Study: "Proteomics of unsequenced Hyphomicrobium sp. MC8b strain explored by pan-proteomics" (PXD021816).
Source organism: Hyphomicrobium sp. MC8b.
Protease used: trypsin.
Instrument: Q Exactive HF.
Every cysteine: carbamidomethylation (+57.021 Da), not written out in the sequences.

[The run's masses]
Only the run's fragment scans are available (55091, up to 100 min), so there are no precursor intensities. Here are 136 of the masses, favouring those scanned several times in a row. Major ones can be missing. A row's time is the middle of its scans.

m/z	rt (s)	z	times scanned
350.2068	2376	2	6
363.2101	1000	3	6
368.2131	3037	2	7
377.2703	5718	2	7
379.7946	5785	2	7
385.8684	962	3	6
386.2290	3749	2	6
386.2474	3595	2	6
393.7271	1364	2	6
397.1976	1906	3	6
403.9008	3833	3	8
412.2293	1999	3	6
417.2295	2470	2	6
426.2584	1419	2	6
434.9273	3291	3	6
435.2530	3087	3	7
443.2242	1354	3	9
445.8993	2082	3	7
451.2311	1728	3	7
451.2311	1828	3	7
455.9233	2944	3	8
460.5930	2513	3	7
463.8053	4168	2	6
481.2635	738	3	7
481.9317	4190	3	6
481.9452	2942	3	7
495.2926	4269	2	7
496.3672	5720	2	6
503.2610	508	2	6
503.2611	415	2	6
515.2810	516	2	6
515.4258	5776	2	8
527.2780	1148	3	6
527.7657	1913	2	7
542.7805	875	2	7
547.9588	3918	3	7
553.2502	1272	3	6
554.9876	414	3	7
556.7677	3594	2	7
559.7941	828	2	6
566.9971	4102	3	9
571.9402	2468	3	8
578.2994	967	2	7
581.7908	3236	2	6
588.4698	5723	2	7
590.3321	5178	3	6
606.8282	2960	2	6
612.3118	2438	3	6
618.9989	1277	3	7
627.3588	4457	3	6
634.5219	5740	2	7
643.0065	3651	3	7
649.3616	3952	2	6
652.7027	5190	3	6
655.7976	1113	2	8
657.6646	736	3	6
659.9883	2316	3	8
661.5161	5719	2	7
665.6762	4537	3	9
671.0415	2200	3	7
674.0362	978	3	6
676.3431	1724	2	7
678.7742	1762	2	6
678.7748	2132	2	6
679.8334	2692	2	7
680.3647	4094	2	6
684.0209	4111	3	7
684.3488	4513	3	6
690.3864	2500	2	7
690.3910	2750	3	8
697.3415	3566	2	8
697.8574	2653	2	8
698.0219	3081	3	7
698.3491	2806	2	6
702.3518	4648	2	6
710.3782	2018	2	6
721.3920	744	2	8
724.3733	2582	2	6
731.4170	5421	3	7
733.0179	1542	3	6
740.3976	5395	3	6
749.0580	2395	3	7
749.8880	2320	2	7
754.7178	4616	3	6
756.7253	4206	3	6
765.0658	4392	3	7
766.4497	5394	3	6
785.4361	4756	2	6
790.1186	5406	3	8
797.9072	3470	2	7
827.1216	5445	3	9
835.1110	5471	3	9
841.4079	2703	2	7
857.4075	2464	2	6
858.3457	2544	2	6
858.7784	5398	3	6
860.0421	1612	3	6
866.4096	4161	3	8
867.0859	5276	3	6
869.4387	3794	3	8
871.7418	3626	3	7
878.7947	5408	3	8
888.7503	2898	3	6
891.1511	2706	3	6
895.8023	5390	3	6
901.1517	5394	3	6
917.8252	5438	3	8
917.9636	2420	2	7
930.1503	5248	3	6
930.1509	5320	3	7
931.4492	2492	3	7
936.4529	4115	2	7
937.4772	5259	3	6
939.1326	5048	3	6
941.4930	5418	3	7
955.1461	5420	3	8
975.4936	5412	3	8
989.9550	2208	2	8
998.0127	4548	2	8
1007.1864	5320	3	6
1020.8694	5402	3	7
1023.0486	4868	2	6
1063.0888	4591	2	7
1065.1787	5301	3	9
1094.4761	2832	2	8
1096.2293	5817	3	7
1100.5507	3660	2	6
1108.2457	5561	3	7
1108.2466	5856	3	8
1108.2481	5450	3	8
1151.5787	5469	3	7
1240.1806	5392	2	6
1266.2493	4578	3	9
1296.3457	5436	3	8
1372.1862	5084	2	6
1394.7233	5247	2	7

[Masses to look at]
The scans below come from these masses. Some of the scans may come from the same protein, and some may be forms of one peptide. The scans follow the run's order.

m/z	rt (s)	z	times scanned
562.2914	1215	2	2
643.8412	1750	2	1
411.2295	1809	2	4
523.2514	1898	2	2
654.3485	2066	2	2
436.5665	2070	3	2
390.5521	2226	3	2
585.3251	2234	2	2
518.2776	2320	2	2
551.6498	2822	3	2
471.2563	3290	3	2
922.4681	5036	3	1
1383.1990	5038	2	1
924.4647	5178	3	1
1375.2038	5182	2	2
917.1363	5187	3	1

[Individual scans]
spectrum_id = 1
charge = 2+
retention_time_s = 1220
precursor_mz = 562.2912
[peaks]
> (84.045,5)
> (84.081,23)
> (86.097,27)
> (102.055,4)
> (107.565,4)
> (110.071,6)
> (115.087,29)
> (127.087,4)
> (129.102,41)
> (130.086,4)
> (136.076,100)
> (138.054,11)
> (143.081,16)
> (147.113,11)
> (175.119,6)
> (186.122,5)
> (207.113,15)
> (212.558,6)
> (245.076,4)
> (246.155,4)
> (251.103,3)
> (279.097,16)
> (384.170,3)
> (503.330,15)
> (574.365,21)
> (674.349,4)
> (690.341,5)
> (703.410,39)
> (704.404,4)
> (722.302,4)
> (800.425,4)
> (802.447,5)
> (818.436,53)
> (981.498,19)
Candidate: AAYDEASRLK
Confidence: 99%
Fragment annotation:
136.08: imm. Y
818.44: y7
129.10: y1-H2O
703.41: y6
115.09: a2
86.10: imm. L/I
84.08: imm. K-NH3
574.37: y5
981.50: y8
279.10: int(YD)
143.08: b2
503.33: y4
147.11: y1
84.05: imm. E-H2O
102.06: imm. E
130.09: y1-NH3
245.08: int(DE)
800.43: y7-H2O
251.10: int(YD-CO)

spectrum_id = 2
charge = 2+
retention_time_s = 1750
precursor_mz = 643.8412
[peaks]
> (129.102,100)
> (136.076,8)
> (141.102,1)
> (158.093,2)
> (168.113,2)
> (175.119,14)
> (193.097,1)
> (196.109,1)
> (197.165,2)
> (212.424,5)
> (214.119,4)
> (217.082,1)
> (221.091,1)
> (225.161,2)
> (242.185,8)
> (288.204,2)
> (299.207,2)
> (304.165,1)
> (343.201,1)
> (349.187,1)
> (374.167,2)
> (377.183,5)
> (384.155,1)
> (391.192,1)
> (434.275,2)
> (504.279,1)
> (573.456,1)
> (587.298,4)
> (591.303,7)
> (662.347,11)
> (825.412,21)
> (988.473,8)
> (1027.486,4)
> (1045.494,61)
Candidate: LKGYYASISER
Confidence: 99%
Fragment annotation:
1045.49: y9
825.41: y7
175.12: y1
662.35: y6
988.47: y8
136.08: imm. Y
242.19: b2
591.30: y5
587.30: y10²⁺
1027.49: y9-H2O
374.17: y3-NH3
225.16: b2-NH3
299.21: b3
158.09: y1-NH3
391.19: y3
349.19: int(KGY)
384.16: int(GYY)
217.08: int(SE)
221.09: int(GY)
504.28: y4
193.10: int(GY-CO)
304.17: y2

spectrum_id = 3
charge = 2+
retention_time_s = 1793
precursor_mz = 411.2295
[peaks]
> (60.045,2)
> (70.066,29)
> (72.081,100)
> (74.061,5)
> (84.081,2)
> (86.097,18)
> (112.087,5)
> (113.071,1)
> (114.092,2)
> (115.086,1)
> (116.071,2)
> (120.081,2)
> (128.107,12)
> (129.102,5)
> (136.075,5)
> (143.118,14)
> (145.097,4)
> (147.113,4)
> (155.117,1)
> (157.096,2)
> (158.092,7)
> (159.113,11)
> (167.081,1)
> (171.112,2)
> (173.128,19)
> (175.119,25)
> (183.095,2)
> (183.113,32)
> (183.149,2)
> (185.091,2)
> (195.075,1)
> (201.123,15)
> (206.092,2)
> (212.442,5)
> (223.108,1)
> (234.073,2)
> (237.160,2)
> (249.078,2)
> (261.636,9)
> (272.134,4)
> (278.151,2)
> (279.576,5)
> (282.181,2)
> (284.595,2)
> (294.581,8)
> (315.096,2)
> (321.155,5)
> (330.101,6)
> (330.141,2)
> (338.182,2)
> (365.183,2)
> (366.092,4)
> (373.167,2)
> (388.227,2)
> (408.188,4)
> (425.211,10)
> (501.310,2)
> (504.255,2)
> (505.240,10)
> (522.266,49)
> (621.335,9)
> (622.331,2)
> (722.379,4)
Candidate: VTVPSYR
Confidence: 99%
Fragment annotation:
72.08: imm. V
522.27: y4
183.11: b2-H2O
70.07: imm. P
175.12: y1
173.13: a2
201.12: b2
425.21: y3
505.24: y4-NH3
621.34: y5
261.64: y4²⁺
158.09: y1-NH3
136.08: imm. Y
74.06: imm. T
112.09: imm. R-NH3
321.16: y2-NH3
408.19: y3-NH3
722.38: y6
338.18: y2
185.09: int(PS)
504.26: y4-H2O
60.05: imm. S
282.18: b3-H2O
157.10: int(PS-CO)
167.08: int(PS-H2O)

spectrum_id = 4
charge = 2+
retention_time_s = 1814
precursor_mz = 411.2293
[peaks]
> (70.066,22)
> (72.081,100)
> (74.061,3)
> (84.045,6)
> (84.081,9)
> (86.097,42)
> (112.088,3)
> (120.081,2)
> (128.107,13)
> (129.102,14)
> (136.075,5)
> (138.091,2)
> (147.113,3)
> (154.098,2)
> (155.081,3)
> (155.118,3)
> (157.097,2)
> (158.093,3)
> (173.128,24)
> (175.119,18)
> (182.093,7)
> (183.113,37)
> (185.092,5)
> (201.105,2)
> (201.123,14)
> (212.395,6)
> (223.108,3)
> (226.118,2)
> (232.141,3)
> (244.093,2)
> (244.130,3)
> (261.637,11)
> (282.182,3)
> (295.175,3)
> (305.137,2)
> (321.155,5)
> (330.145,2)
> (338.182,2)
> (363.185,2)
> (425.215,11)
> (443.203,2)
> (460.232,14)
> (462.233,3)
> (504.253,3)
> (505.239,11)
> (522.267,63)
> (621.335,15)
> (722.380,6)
The same precursor as scan 3 and at about the same time. Recurring here: scan 3's b2, y1, y2, y3, y4, y4²⁺, y5 and y6.
Candidate: VTVPSYR
Confidence: 99%
Fragment annotation:
72.08: imm. V
522.27: y4
183.11: b2-H2O
173.13: a2
70.07: imm. P
175.12: y1
621.34: y5
201.12: b2
505.24: y4-NH3
261.64: y4²⁺
425.22: y3
722.38: y6
321.16: y2-NH3
185.09: int(PS)
136.08: imm. Y
504.25: y4-H2O
112.09: imm. R-NH3
282.18: b3-H2O
74.06: imm. T
158.09: y1-NH3
338.18: y2
157.10: int(PS-CO)

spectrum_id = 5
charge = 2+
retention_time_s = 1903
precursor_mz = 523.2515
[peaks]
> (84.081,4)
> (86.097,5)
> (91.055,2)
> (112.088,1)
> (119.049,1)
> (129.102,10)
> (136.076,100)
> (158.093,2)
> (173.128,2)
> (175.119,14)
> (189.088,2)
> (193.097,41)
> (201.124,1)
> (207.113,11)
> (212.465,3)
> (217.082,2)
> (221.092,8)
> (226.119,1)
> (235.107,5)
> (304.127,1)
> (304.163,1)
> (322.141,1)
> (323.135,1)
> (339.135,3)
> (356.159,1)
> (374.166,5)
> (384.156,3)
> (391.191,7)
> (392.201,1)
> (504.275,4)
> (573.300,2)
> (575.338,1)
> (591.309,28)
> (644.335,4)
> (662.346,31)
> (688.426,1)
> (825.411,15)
Relative to scan 2, the neutral mass is about 241.18 Da lighter. The peaks in common include that scan's y1, y2, y3, y4, y5, y6 and y7.
Candidate: GYYASISER
Confidence: 99%
Fragment annotation:
136.08: imm. Y
193.10: a2
662.35: y6
591.31: y5
825.41: y7
175.12: y1
207.11: int(YA-CO)
221.09: b2
391.19: y3
235.11: int(YA)
86.10: imm. L/I
374.17: y3-NH3
504.28: y4
644.34: y6-H2O
384.16: b3
173.13: int(SI-CO)
573.30: y5-H2O
158.09: y1-NH3
189.09: int(SE-CO)
217.08: int(SE)
304.13: int(YAS-H2O)
304.16: y2
201.12: int(SI)
322.14: int(YAS)
112.09: imm. R-NH3
356.16: a3

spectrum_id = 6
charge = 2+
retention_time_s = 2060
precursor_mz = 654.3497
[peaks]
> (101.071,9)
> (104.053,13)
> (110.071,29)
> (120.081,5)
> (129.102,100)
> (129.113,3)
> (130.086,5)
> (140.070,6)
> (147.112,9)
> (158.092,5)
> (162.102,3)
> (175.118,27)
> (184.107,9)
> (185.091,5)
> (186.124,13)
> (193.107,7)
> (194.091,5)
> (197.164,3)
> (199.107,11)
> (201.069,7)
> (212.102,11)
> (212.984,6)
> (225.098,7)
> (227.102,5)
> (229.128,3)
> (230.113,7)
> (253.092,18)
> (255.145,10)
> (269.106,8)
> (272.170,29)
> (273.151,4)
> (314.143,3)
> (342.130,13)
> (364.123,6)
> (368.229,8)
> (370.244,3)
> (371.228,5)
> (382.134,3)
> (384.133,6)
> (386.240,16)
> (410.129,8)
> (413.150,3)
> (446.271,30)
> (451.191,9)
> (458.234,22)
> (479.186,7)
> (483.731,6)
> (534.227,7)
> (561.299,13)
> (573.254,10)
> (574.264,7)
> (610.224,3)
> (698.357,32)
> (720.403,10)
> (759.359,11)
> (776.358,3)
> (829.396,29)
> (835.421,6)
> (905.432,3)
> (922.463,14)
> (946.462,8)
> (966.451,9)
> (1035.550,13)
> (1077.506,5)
Candidate: SGKLSDFGQQLK
Confidence: 90%
Fragment annotation:
129.10: y1-H2O
386.24: b4
922.46: y8
1035.55: y9
255.15: b3-H2O
720.40: y6
101.07: imm. Q
147.11: y1
368.23: b4-H2O
835.42: y7
371.23: y3-NH3
130.09: y1-NH3
120.08: imm. F
273.15: b3
370.24: y3-H2O
905.43: y8-NH3

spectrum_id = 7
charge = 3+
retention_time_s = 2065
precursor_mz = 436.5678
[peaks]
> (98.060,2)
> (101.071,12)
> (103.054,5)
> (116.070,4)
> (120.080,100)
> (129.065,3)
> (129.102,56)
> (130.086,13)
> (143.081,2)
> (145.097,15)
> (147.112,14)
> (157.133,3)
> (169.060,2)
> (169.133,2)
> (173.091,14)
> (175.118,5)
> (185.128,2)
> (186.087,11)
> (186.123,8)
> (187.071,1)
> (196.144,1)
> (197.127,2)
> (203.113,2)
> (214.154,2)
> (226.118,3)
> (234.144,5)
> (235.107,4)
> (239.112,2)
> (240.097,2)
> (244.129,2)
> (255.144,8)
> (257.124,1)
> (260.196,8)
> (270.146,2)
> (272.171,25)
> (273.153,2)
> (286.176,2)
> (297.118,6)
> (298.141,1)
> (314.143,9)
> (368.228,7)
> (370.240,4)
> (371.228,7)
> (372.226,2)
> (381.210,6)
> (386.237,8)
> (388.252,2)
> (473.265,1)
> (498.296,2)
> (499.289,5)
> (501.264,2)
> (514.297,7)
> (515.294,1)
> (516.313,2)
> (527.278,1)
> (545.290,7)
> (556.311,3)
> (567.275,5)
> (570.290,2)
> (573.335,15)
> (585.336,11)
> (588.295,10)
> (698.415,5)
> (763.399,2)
The same neutral mass as scan 6, in a different charge state and at about the same time. Shared peaks include scan 6's b3, b4 and y1.
Candidate: SGKLSDFGQQLK
Confidence: 90%
Fragment annotation:
120.08: imm. F
129.10: y1-H2O
573.34: y5
147.11: y1
130.09: y1-NH3
101.07: imm. Q
186.09: int(GQ)
588.30: b6
314.14: int(GQQ)
255.14: b3-H2O
260.20: y2
186.12: int(GK)
386.24: b4
368.23: b4-H2O
371.23: y3-NH3
499.29: y4-NH3
370.24: y3-H2O
556.31: y5-NH3
388.25: y3
570.29: b6-H2O
273.15: b3
516.31: y4
473.27: b5
257.12: int(QQ)

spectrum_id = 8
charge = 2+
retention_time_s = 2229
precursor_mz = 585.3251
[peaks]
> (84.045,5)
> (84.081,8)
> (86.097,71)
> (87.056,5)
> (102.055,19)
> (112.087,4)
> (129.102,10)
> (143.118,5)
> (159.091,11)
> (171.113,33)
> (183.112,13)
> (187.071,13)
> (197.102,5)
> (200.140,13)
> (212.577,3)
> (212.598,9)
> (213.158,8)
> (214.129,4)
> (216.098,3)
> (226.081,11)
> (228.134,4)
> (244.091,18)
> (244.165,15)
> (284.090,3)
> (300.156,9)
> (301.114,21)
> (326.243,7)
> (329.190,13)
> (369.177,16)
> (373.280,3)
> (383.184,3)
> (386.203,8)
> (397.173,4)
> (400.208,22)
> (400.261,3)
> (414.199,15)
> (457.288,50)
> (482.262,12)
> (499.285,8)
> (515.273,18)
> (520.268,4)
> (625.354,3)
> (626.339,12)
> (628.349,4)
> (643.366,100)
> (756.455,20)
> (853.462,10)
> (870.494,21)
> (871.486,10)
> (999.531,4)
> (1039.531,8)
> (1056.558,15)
Candidate: LGENIWGRPK
Confidence: 99%
Fragment annotation:
643.37: y5
86.10: imm. L/I
457.29: y4
171.11: b2
400.21: int(WGR)
870.49: y7
301.11: int(GEN)
756.46: y6
102.06: imm. E
244.09: int(EN)
244.17: y2
414.20: b4
1056.56: y9
200.14: int(NI-CO)
187.07: int(GE)
626.34: y5-NH3
159.09: imm. W
226.08: int(EN-H2O)
853.46: y7-NH3
129.10: y1-H2O
300.16: b3
84.08: imm. K-NH3
1039.53: y9-NH3
386.20: a4
143.12: a2
87.06: imm. N
84.05: imm. E-H2O
228.13: int(NI)
112.09: imm. R-NH3
999.53: y8
397.17: b4-NH3
520.27: y9-NH3²⁺
214.13: int(GR)
216.10: int(EN-CO)

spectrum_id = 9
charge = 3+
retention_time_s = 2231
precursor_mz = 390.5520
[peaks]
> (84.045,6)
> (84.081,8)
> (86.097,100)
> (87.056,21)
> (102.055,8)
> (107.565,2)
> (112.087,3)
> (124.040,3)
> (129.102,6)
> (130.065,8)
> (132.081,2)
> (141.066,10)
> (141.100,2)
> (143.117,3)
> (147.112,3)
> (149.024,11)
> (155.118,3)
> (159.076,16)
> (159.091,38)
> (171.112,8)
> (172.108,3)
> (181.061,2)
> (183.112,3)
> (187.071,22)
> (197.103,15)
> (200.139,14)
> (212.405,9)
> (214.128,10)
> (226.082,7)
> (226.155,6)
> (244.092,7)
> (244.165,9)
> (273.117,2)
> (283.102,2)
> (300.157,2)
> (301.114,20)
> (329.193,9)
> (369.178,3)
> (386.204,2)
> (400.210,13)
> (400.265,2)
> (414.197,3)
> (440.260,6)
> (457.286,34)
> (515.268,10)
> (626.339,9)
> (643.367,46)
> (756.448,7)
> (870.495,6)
The same neutral mass as scan 8, at another charge and at about the same time. Recurring here: that scan's b2, b3, b4, y2, y4, y5, y6 and y7.
Candidate: LGENIWGRPK
Confidence: 99%
Fragment annotation:
86.10: imm. L/I
643.37: y5
159.09: imm. W
457.29: y4
187.07: int(GE)
87.06: imm. N
301.11: int(GEN)
159.08: int(GE-CO)
400.21: int(WGR)
214.13: int(GR)
244.17: y2
626.34: y5-NH3
102.06: imm. E
84.08: imm. K-NH3
171.11: b2
756.45: y6
244.09: int(EN)
226.08: int(EN-H2O)
129.10: y1-H2O
870.50: y7
226.16: y2-H2O
440.26: y4-NH3
84.05: imm. E-H2O
143.12: a2
112.09: imm. R-NH3
414.20: b4
147.11: y1
400.27: y3
300.16: b3
386.20: a4
283.10: int(GEN-H2O)

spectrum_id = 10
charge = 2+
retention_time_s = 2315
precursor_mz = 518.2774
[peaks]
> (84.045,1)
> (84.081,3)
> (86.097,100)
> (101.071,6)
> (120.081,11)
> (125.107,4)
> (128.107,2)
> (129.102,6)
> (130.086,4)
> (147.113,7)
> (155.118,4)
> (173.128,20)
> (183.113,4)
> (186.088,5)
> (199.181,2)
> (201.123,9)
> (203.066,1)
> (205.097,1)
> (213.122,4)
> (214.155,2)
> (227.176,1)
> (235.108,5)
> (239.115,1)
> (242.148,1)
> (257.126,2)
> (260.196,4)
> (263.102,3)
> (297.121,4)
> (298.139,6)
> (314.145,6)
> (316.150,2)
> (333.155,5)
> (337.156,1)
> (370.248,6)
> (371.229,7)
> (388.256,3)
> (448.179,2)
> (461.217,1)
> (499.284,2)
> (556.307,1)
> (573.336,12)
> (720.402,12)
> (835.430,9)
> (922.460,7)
Relative to scan 7, this peptide measures about 272.14 Da lighter. Recurring here: scan 7's y1, y2, y3 and y5. Moved by the same mass: that scan's b5 to 201.12 (b2 here), b6 to 316.15 (b3 here).
Candidate: LSDFGQQLK
Confidence: 99%
Fragment annotation:
86.10: imm. L/I
173.13: a2
573.34: y5
720.40: y6
120.08: imm. F
201.12: b2
835.43: y7
922.46: y8
147.11: y1
371.23: y3-NH3
314.15: int(GQQ)
129.10: y1-H2O
101.07: imm. Q
298.14: b3-H2O
235.11: int(DF-CO)
333.16: int(FGQ)
186.09: int(GQ)
183.11: b2-H2O
260.20: y2
130.09: y1-NH3
388.26: y3
263.10: int(DF)
84.08: imm. K-NH3
316.15: b3
448.18: int(DFGQ)
214.16: int(QL-CO)
499.28: y4-NH3
257.13: int(QQ)
556.31: y5-NH3
203.07: int(SD)
242.15: int(QL)
84.05: imm. Q-NH3
205.10: int(FG)
461.22: int(FGQQ)

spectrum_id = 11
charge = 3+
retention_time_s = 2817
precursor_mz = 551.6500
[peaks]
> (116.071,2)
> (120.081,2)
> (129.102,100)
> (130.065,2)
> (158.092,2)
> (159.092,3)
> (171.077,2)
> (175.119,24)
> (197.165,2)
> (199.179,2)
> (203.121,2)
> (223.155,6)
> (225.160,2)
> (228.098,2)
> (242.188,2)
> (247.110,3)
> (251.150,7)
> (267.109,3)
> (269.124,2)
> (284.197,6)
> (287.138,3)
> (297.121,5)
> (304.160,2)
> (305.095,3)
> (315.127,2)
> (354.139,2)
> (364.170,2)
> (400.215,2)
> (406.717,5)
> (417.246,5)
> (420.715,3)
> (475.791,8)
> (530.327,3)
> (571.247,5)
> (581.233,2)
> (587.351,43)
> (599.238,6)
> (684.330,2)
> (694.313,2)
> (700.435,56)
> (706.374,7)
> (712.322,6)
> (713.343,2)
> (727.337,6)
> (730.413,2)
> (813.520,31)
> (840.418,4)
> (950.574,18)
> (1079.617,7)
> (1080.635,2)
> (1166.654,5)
Candidate: LKGSTSEHLIGLLER
Confidence: 98%
Fragment annotation:
700.44: y6
587.35: y5
813.52: y7
175.12: y1
950.57: y8
475.79: y8²⁺
251.15: int(HL)
1079.62: y9
706.37: y13²⁺
284.20: int(LIG)
223.16: int(HL-CO)
1166.65: y10
417.25: y3
840.42: b8
287.14: y2-NH3
420.72: b8²⁺
530.33: y4
267.11: int(EH)
158.09: y1-NH3
304.16: y2
354.14: int(SEH)
400.22: y3-NH3
242.19: b2
225.16: b2-NH3

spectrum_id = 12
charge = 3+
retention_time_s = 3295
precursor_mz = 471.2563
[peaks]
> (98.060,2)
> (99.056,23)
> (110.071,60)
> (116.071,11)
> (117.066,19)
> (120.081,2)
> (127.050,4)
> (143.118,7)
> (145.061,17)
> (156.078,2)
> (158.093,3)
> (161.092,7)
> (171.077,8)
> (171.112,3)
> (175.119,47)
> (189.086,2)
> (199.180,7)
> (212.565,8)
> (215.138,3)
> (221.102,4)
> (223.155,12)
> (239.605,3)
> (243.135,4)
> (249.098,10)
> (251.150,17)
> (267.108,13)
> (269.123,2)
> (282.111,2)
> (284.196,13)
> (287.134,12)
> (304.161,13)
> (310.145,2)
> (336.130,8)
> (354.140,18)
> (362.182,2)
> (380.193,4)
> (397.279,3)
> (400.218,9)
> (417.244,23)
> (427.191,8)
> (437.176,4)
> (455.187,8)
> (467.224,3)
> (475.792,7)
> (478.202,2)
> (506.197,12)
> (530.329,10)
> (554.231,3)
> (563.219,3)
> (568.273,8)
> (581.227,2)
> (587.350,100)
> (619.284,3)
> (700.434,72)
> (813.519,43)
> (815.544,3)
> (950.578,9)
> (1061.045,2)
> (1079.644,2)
Against scan 11, this peptide measures about 241.18 Da lighter. Recurring here: that scan's y2, y3, y4, y5, y6, y7, y8 and y8²⁺.
Candidate: GSTSEHLIGLLER
Confidence: 99%
Fragment annotation:
587.35: y5
700.43: y6
110.07: imm. H
175.12: y1
813.52: y7
417.24: y3
117.07: a2
354.14: int(SEH)
251.15: int(HL)
145.06: b2
284.20: int(LIG)
267.11: int(EH)
304.16: y2
223.16: int(HL-CO)
287.13: y2-NH3
249.10: int(EH-H2O)
530.33: y4
950.58: y8
400.22: y3-NH3
455.19: int(TSEH)
336.13: int(SEH-H2O)
171.08: int(ST-H2O)
161.09: int(ST-CO)
475.79: y8²⁺
143.12: int(IG-CO)
243.14: int(LE)
380.19: int(EHL)
127.05: b2-H2O
158.09: y1-NH3
397.28: int(LIGL)
467.22: int(SEHL)
171.11: int(IG)
215.14: int(LE-CO)
581.23: b6-H2O
189.09: int(ST)
362.18: int(EHL-H2O)

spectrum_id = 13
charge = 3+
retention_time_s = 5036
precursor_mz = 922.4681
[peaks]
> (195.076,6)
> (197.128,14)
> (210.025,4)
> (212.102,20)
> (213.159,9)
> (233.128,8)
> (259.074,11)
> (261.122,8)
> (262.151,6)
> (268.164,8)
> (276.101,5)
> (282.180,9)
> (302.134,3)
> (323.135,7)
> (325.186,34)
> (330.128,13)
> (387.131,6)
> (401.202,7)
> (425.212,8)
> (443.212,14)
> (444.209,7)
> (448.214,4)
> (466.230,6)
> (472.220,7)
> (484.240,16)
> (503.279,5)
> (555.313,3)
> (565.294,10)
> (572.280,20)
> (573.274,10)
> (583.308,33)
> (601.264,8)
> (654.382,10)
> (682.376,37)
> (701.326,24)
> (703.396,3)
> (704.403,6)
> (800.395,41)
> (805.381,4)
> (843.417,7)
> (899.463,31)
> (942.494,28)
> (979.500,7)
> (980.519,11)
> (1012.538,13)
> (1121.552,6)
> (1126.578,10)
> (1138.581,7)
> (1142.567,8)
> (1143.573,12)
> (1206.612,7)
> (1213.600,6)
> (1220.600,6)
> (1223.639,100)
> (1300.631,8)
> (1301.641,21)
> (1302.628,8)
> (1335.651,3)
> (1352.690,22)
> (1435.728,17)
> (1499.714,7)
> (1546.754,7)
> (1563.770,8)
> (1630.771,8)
Candidate: VPALSDVPYPVQM[+15.9949]EPNLVVEFYSR
Confidence: 99%
Fragment annotation:
1223.64: y10
800.40: y6
682.38: b7
325.19: int(PVQ)
583.31: b6
899.46: y7
942.49: b9
701.33: y5
1352.69: y11
212.10: int(PN)
572.28: y4
1435.73: y12-CH4SO
484.24: int(PALSD)
197.13: b2
1012.54: y8
654.38: a7
565.29: b6-H2O
1126.58: y9
282.18: int(PAL)
213.16: int(LV)
601.26: int(PVQM[+15.9949]E)
1563.77: y13-CH4SO
261.12: int(PY)
268.16: b3
233.13: int(PY-CO)
425.21: y3
472.22: int(PVQM[+15.9949])
1499.71: y12
1206.61: y10-NH3
262.15: y2
276.10: int(QM[+15.9949])
805.38: y13-H2O²⁺
1335.65: y11-NH3
302.13: int(SDV)
555.31: a6

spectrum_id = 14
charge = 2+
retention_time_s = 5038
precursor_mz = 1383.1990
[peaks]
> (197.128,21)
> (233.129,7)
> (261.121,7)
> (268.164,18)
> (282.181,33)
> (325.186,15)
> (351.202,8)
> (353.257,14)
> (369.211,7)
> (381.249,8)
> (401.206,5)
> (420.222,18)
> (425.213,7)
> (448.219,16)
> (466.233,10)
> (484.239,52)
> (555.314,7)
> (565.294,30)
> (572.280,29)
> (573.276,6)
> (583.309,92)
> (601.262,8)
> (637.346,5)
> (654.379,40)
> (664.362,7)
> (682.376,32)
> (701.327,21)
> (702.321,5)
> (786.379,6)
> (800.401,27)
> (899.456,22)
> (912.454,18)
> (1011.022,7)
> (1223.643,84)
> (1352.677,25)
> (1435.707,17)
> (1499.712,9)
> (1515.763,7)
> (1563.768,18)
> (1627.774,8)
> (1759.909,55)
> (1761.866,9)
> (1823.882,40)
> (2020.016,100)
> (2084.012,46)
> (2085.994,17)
Same neutral mass as scan 13, at another charge and at about the same time. The peaks in common include scan 13's y3, y4, y5, y6, y7, y10, y11 and y12.
Candidate: VPALSDVPYPVQM[+15.9949]EPNLVVEFYSR
Confidence: 99%
Fragment annotation:
2020.02: y17-CH4SO
583.31: b6
1223.64: y10
1759.91: y15-CH4SO
484.24: int(PALSD)
2084.01: y17
1823.88: y15
654.38: a7
282.18: int(PAL)
682.38: b7
565.29: b6-H2O
572.28: y4
800.40: y6
1352.68: y11
899.46: y7
701.33: y5
197.13: b2
912.45: y15²⁺
1563.77: y13-CH4SO
268.16: b3
325.19: int(PVQ)
353.26: a4
1499.71: y12
381.25: b4
601.26: int(PVQM[+15.9949]E)
1627.77: y13
369.21: int(PALS)
555.31: a6
261.12: int(PY)
664.36: b7-H2O
233.13: int(PY-CO)
425.21: y3

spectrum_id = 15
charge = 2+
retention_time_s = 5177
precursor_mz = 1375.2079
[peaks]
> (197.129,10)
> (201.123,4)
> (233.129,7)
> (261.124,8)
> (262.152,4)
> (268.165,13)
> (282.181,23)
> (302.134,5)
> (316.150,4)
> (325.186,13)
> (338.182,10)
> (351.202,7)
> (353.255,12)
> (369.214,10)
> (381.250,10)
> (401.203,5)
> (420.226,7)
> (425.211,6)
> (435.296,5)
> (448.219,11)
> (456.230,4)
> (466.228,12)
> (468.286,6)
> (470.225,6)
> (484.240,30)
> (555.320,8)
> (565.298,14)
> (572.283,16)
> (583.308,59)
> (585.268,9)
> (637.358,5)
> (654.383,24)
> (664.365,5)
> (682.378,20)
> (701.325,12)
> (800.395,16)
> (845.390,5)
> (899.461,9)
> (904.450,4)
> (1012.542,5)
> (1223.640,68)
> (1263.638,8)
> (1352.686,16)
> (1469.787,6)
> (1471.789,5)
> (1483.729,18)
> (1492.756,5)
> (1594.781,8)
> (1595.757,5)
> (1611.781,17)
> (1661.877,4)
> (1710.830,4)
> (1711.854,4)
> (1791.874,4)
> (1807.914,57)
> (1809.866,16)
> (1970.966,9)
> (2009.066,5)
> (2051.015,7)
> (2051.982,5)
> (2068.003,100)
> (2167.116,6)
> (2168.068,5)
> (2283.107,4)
Against scan 13, this peptide measures about 15.98 Da lighter. The peaks in common include scan 13's y3, y4, y5, y6, y7, y8, y10 and y11. Moved by the same mass: scan 13's y12 to 1483.73.
Candidate: VPALSDVPYPVQMEPNLVVEFYSR
Confidence: 90%
Fragment annotation:
2068.00: y17
1223.64: y10
583.31: b6
1807.91: y15
484.24: int(PALSD)
654.38: a7
282.18: int(PAL)
682.38: b7
1483.73: y12
1611.78: y13
800.40: y6
1352.69: y11
572.28: y4
565.30: b6-H2O
268.17: b3
325.19: int(PVQ)
701.33: y5
353.26: a4
369.21: int(PALS)
381.25: b4
197.13: b2
899.46: y7
585.27: int(PVQME)
1970.97: y16
261.12: int(PY)
2051.02: y17-NH3
233.13: int(PY-CO)
2167.12: y18
425.21: y3
468.29: b5
302.13: int(SDV)
664.37: b7-H2O
1012.54: y8
201.12: int(LS)
904.45: y15²⁺
262.15: y2
316.15: int(LSD)
1710.83: y14
456.23: int(PVQM)

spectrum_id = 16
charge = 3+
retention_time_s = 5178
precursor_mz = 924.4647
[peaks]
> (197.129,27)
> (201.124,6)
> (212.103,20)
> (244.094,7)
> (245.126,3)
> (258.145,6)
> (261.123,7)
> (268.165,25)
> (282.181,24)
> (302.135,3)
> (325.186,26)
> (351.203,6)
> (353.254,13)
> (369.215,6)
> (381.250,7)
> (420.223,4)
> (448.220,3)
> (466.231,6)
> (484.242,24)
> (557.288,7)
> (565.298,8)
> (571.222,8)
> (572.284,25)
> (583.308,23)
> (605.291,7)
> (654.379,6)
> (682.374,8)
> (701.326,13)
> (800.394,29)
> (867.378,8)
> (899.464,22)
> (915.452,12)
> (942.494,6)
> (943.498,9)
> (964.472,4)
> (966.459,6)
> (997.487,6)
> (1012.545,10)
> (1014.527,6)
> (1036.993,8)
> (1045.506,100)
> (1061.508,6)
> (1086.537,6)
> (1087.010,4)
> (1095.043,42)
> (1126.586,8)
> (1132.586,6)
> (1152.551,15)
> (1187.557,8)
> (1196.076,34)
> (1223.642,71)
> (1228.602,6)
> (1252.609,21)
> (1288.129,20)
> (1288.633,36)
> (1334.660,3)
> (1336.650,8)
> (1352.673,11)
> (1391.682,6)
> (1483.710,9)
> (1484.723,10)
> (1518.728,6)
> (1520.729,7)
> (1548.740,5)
Candidate: not identified

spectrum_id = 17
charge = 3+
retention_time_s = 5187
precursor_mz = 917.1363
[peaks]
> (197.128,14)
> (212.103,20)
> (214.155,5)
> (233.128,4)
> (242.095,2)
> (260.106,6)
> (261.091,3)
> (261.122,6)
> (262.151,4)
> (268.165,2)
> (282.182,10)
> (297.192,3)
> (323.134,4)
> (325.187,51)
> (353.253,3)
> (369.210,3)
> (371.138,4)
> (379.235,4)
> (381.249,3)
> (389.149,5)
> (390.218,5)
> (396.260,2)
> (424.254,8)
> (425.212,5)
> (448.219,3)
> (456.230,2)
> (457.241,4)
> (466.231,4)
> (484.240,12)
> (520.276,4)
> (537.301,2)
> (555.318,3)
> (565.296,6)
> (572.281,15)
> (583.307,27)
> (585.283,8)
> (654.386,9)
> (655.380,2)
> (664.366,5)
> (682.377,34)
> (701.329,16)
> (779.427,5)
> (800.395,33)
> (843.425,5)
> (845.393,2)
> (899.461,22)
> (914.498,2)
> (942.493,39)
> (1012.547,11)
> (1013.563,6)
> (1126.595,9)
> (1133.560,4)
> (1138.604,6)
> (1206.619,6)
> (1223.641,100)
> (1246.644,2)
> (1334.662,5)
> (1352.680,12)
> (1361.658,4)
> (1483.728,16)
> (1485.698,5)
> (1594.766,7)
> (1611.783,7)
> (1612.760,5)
The same neutral mass as scan 15, at another charge and at about the same time. Shared peaks include scan 15's y5, y6, y7, y8, y10, y11, y12 and y13.
Candidate: VPALSDVPYPVQMEPNLVVEFYSR
Confidence: 99%
Fragment annotation:
1223.64: y10
325.19: int(PVQ)
942.49: b9
682.38: b7
800.40: y6
583.31: b6
899.46: y7
212.10: int(PN)
1483.73: y12
701.33: y5
572.28: y4
197.13: b2
1352.68: y11
484.24: int(PALSD)
1012.55: y8
282.18: int(PAL)
1126.60: y9
654.39: a7
424.25: int(PNLV)
1611.78: y13
1594.77: y13-NH3
565.30: b6-H2O
1138.60: b11
260.11: int(QM)
1206.62: y10-NH3
261.12: int(PY)
389.15: int(QME)
664.37: b7-H2O
1334.66: y11-H2O
425.21: y3
779.43: b8
457.24: int(VPYP)
262.15: y2
371.14: int(QME-H2O)
233.13: int(PY-CO)
381.25: b4
353.25: a4
369.21: int(PALS)
261.09: int(ME)
268.17: b3
914.50: a9
456.23: int(PVQM)

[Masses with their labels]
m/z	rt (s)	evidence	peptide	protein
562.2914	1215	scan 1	AAYDEASRLK	rpsD
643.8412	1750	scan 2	LKGYYASISER	rpsD
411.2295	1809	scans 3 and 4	VTVPSYR	rpsD
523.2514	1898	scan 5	GYYASISER	rpsD
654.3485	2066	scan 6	SGKLSDFGQQLK	rpsD
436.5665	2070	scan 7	SGKLSDFGQQLK	rpsD
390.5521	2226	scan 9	LGENIWGRPK	rpsD
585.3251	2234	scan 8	LGENIWGRPK	rpsD
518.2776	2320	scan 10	LSDFGQQLK	rpsD
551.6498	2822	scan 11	LKGSTSEHLIGLLER	rpsD
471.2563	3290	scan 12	GSTSEHLIGLLER	rpsD
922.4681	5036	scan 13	VPALSDVPYPVQM[+15.9949]EPNLVVEFYSR	rpsD
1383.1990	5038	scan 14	VPALSDVPYPVQM[+15.9949]EPNLVVEFYSR	rpsD
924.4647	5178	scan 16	unlabelled	-
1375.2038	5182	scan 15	VPALSDVPYPVQMEPNLVVEFYSR	rpsD
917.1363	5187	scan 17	VPALSDVPYPVQMEPNLVVEFYSR	rpsD

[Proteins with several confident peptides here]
- Scans 1, 2, 3, 4, 5, 6, 7, 8, 9, 10, 11, 12, 13, 14, 15 and 17: 10 peptides of Small ribosomal subunit protein uS4 (rpsD, A0A1I7N388, Hyphomicrobium facile). These scans cover residues 15-24, 42-53, 58-68, 72-94, 128-134 and 182-205 of its 205 residues.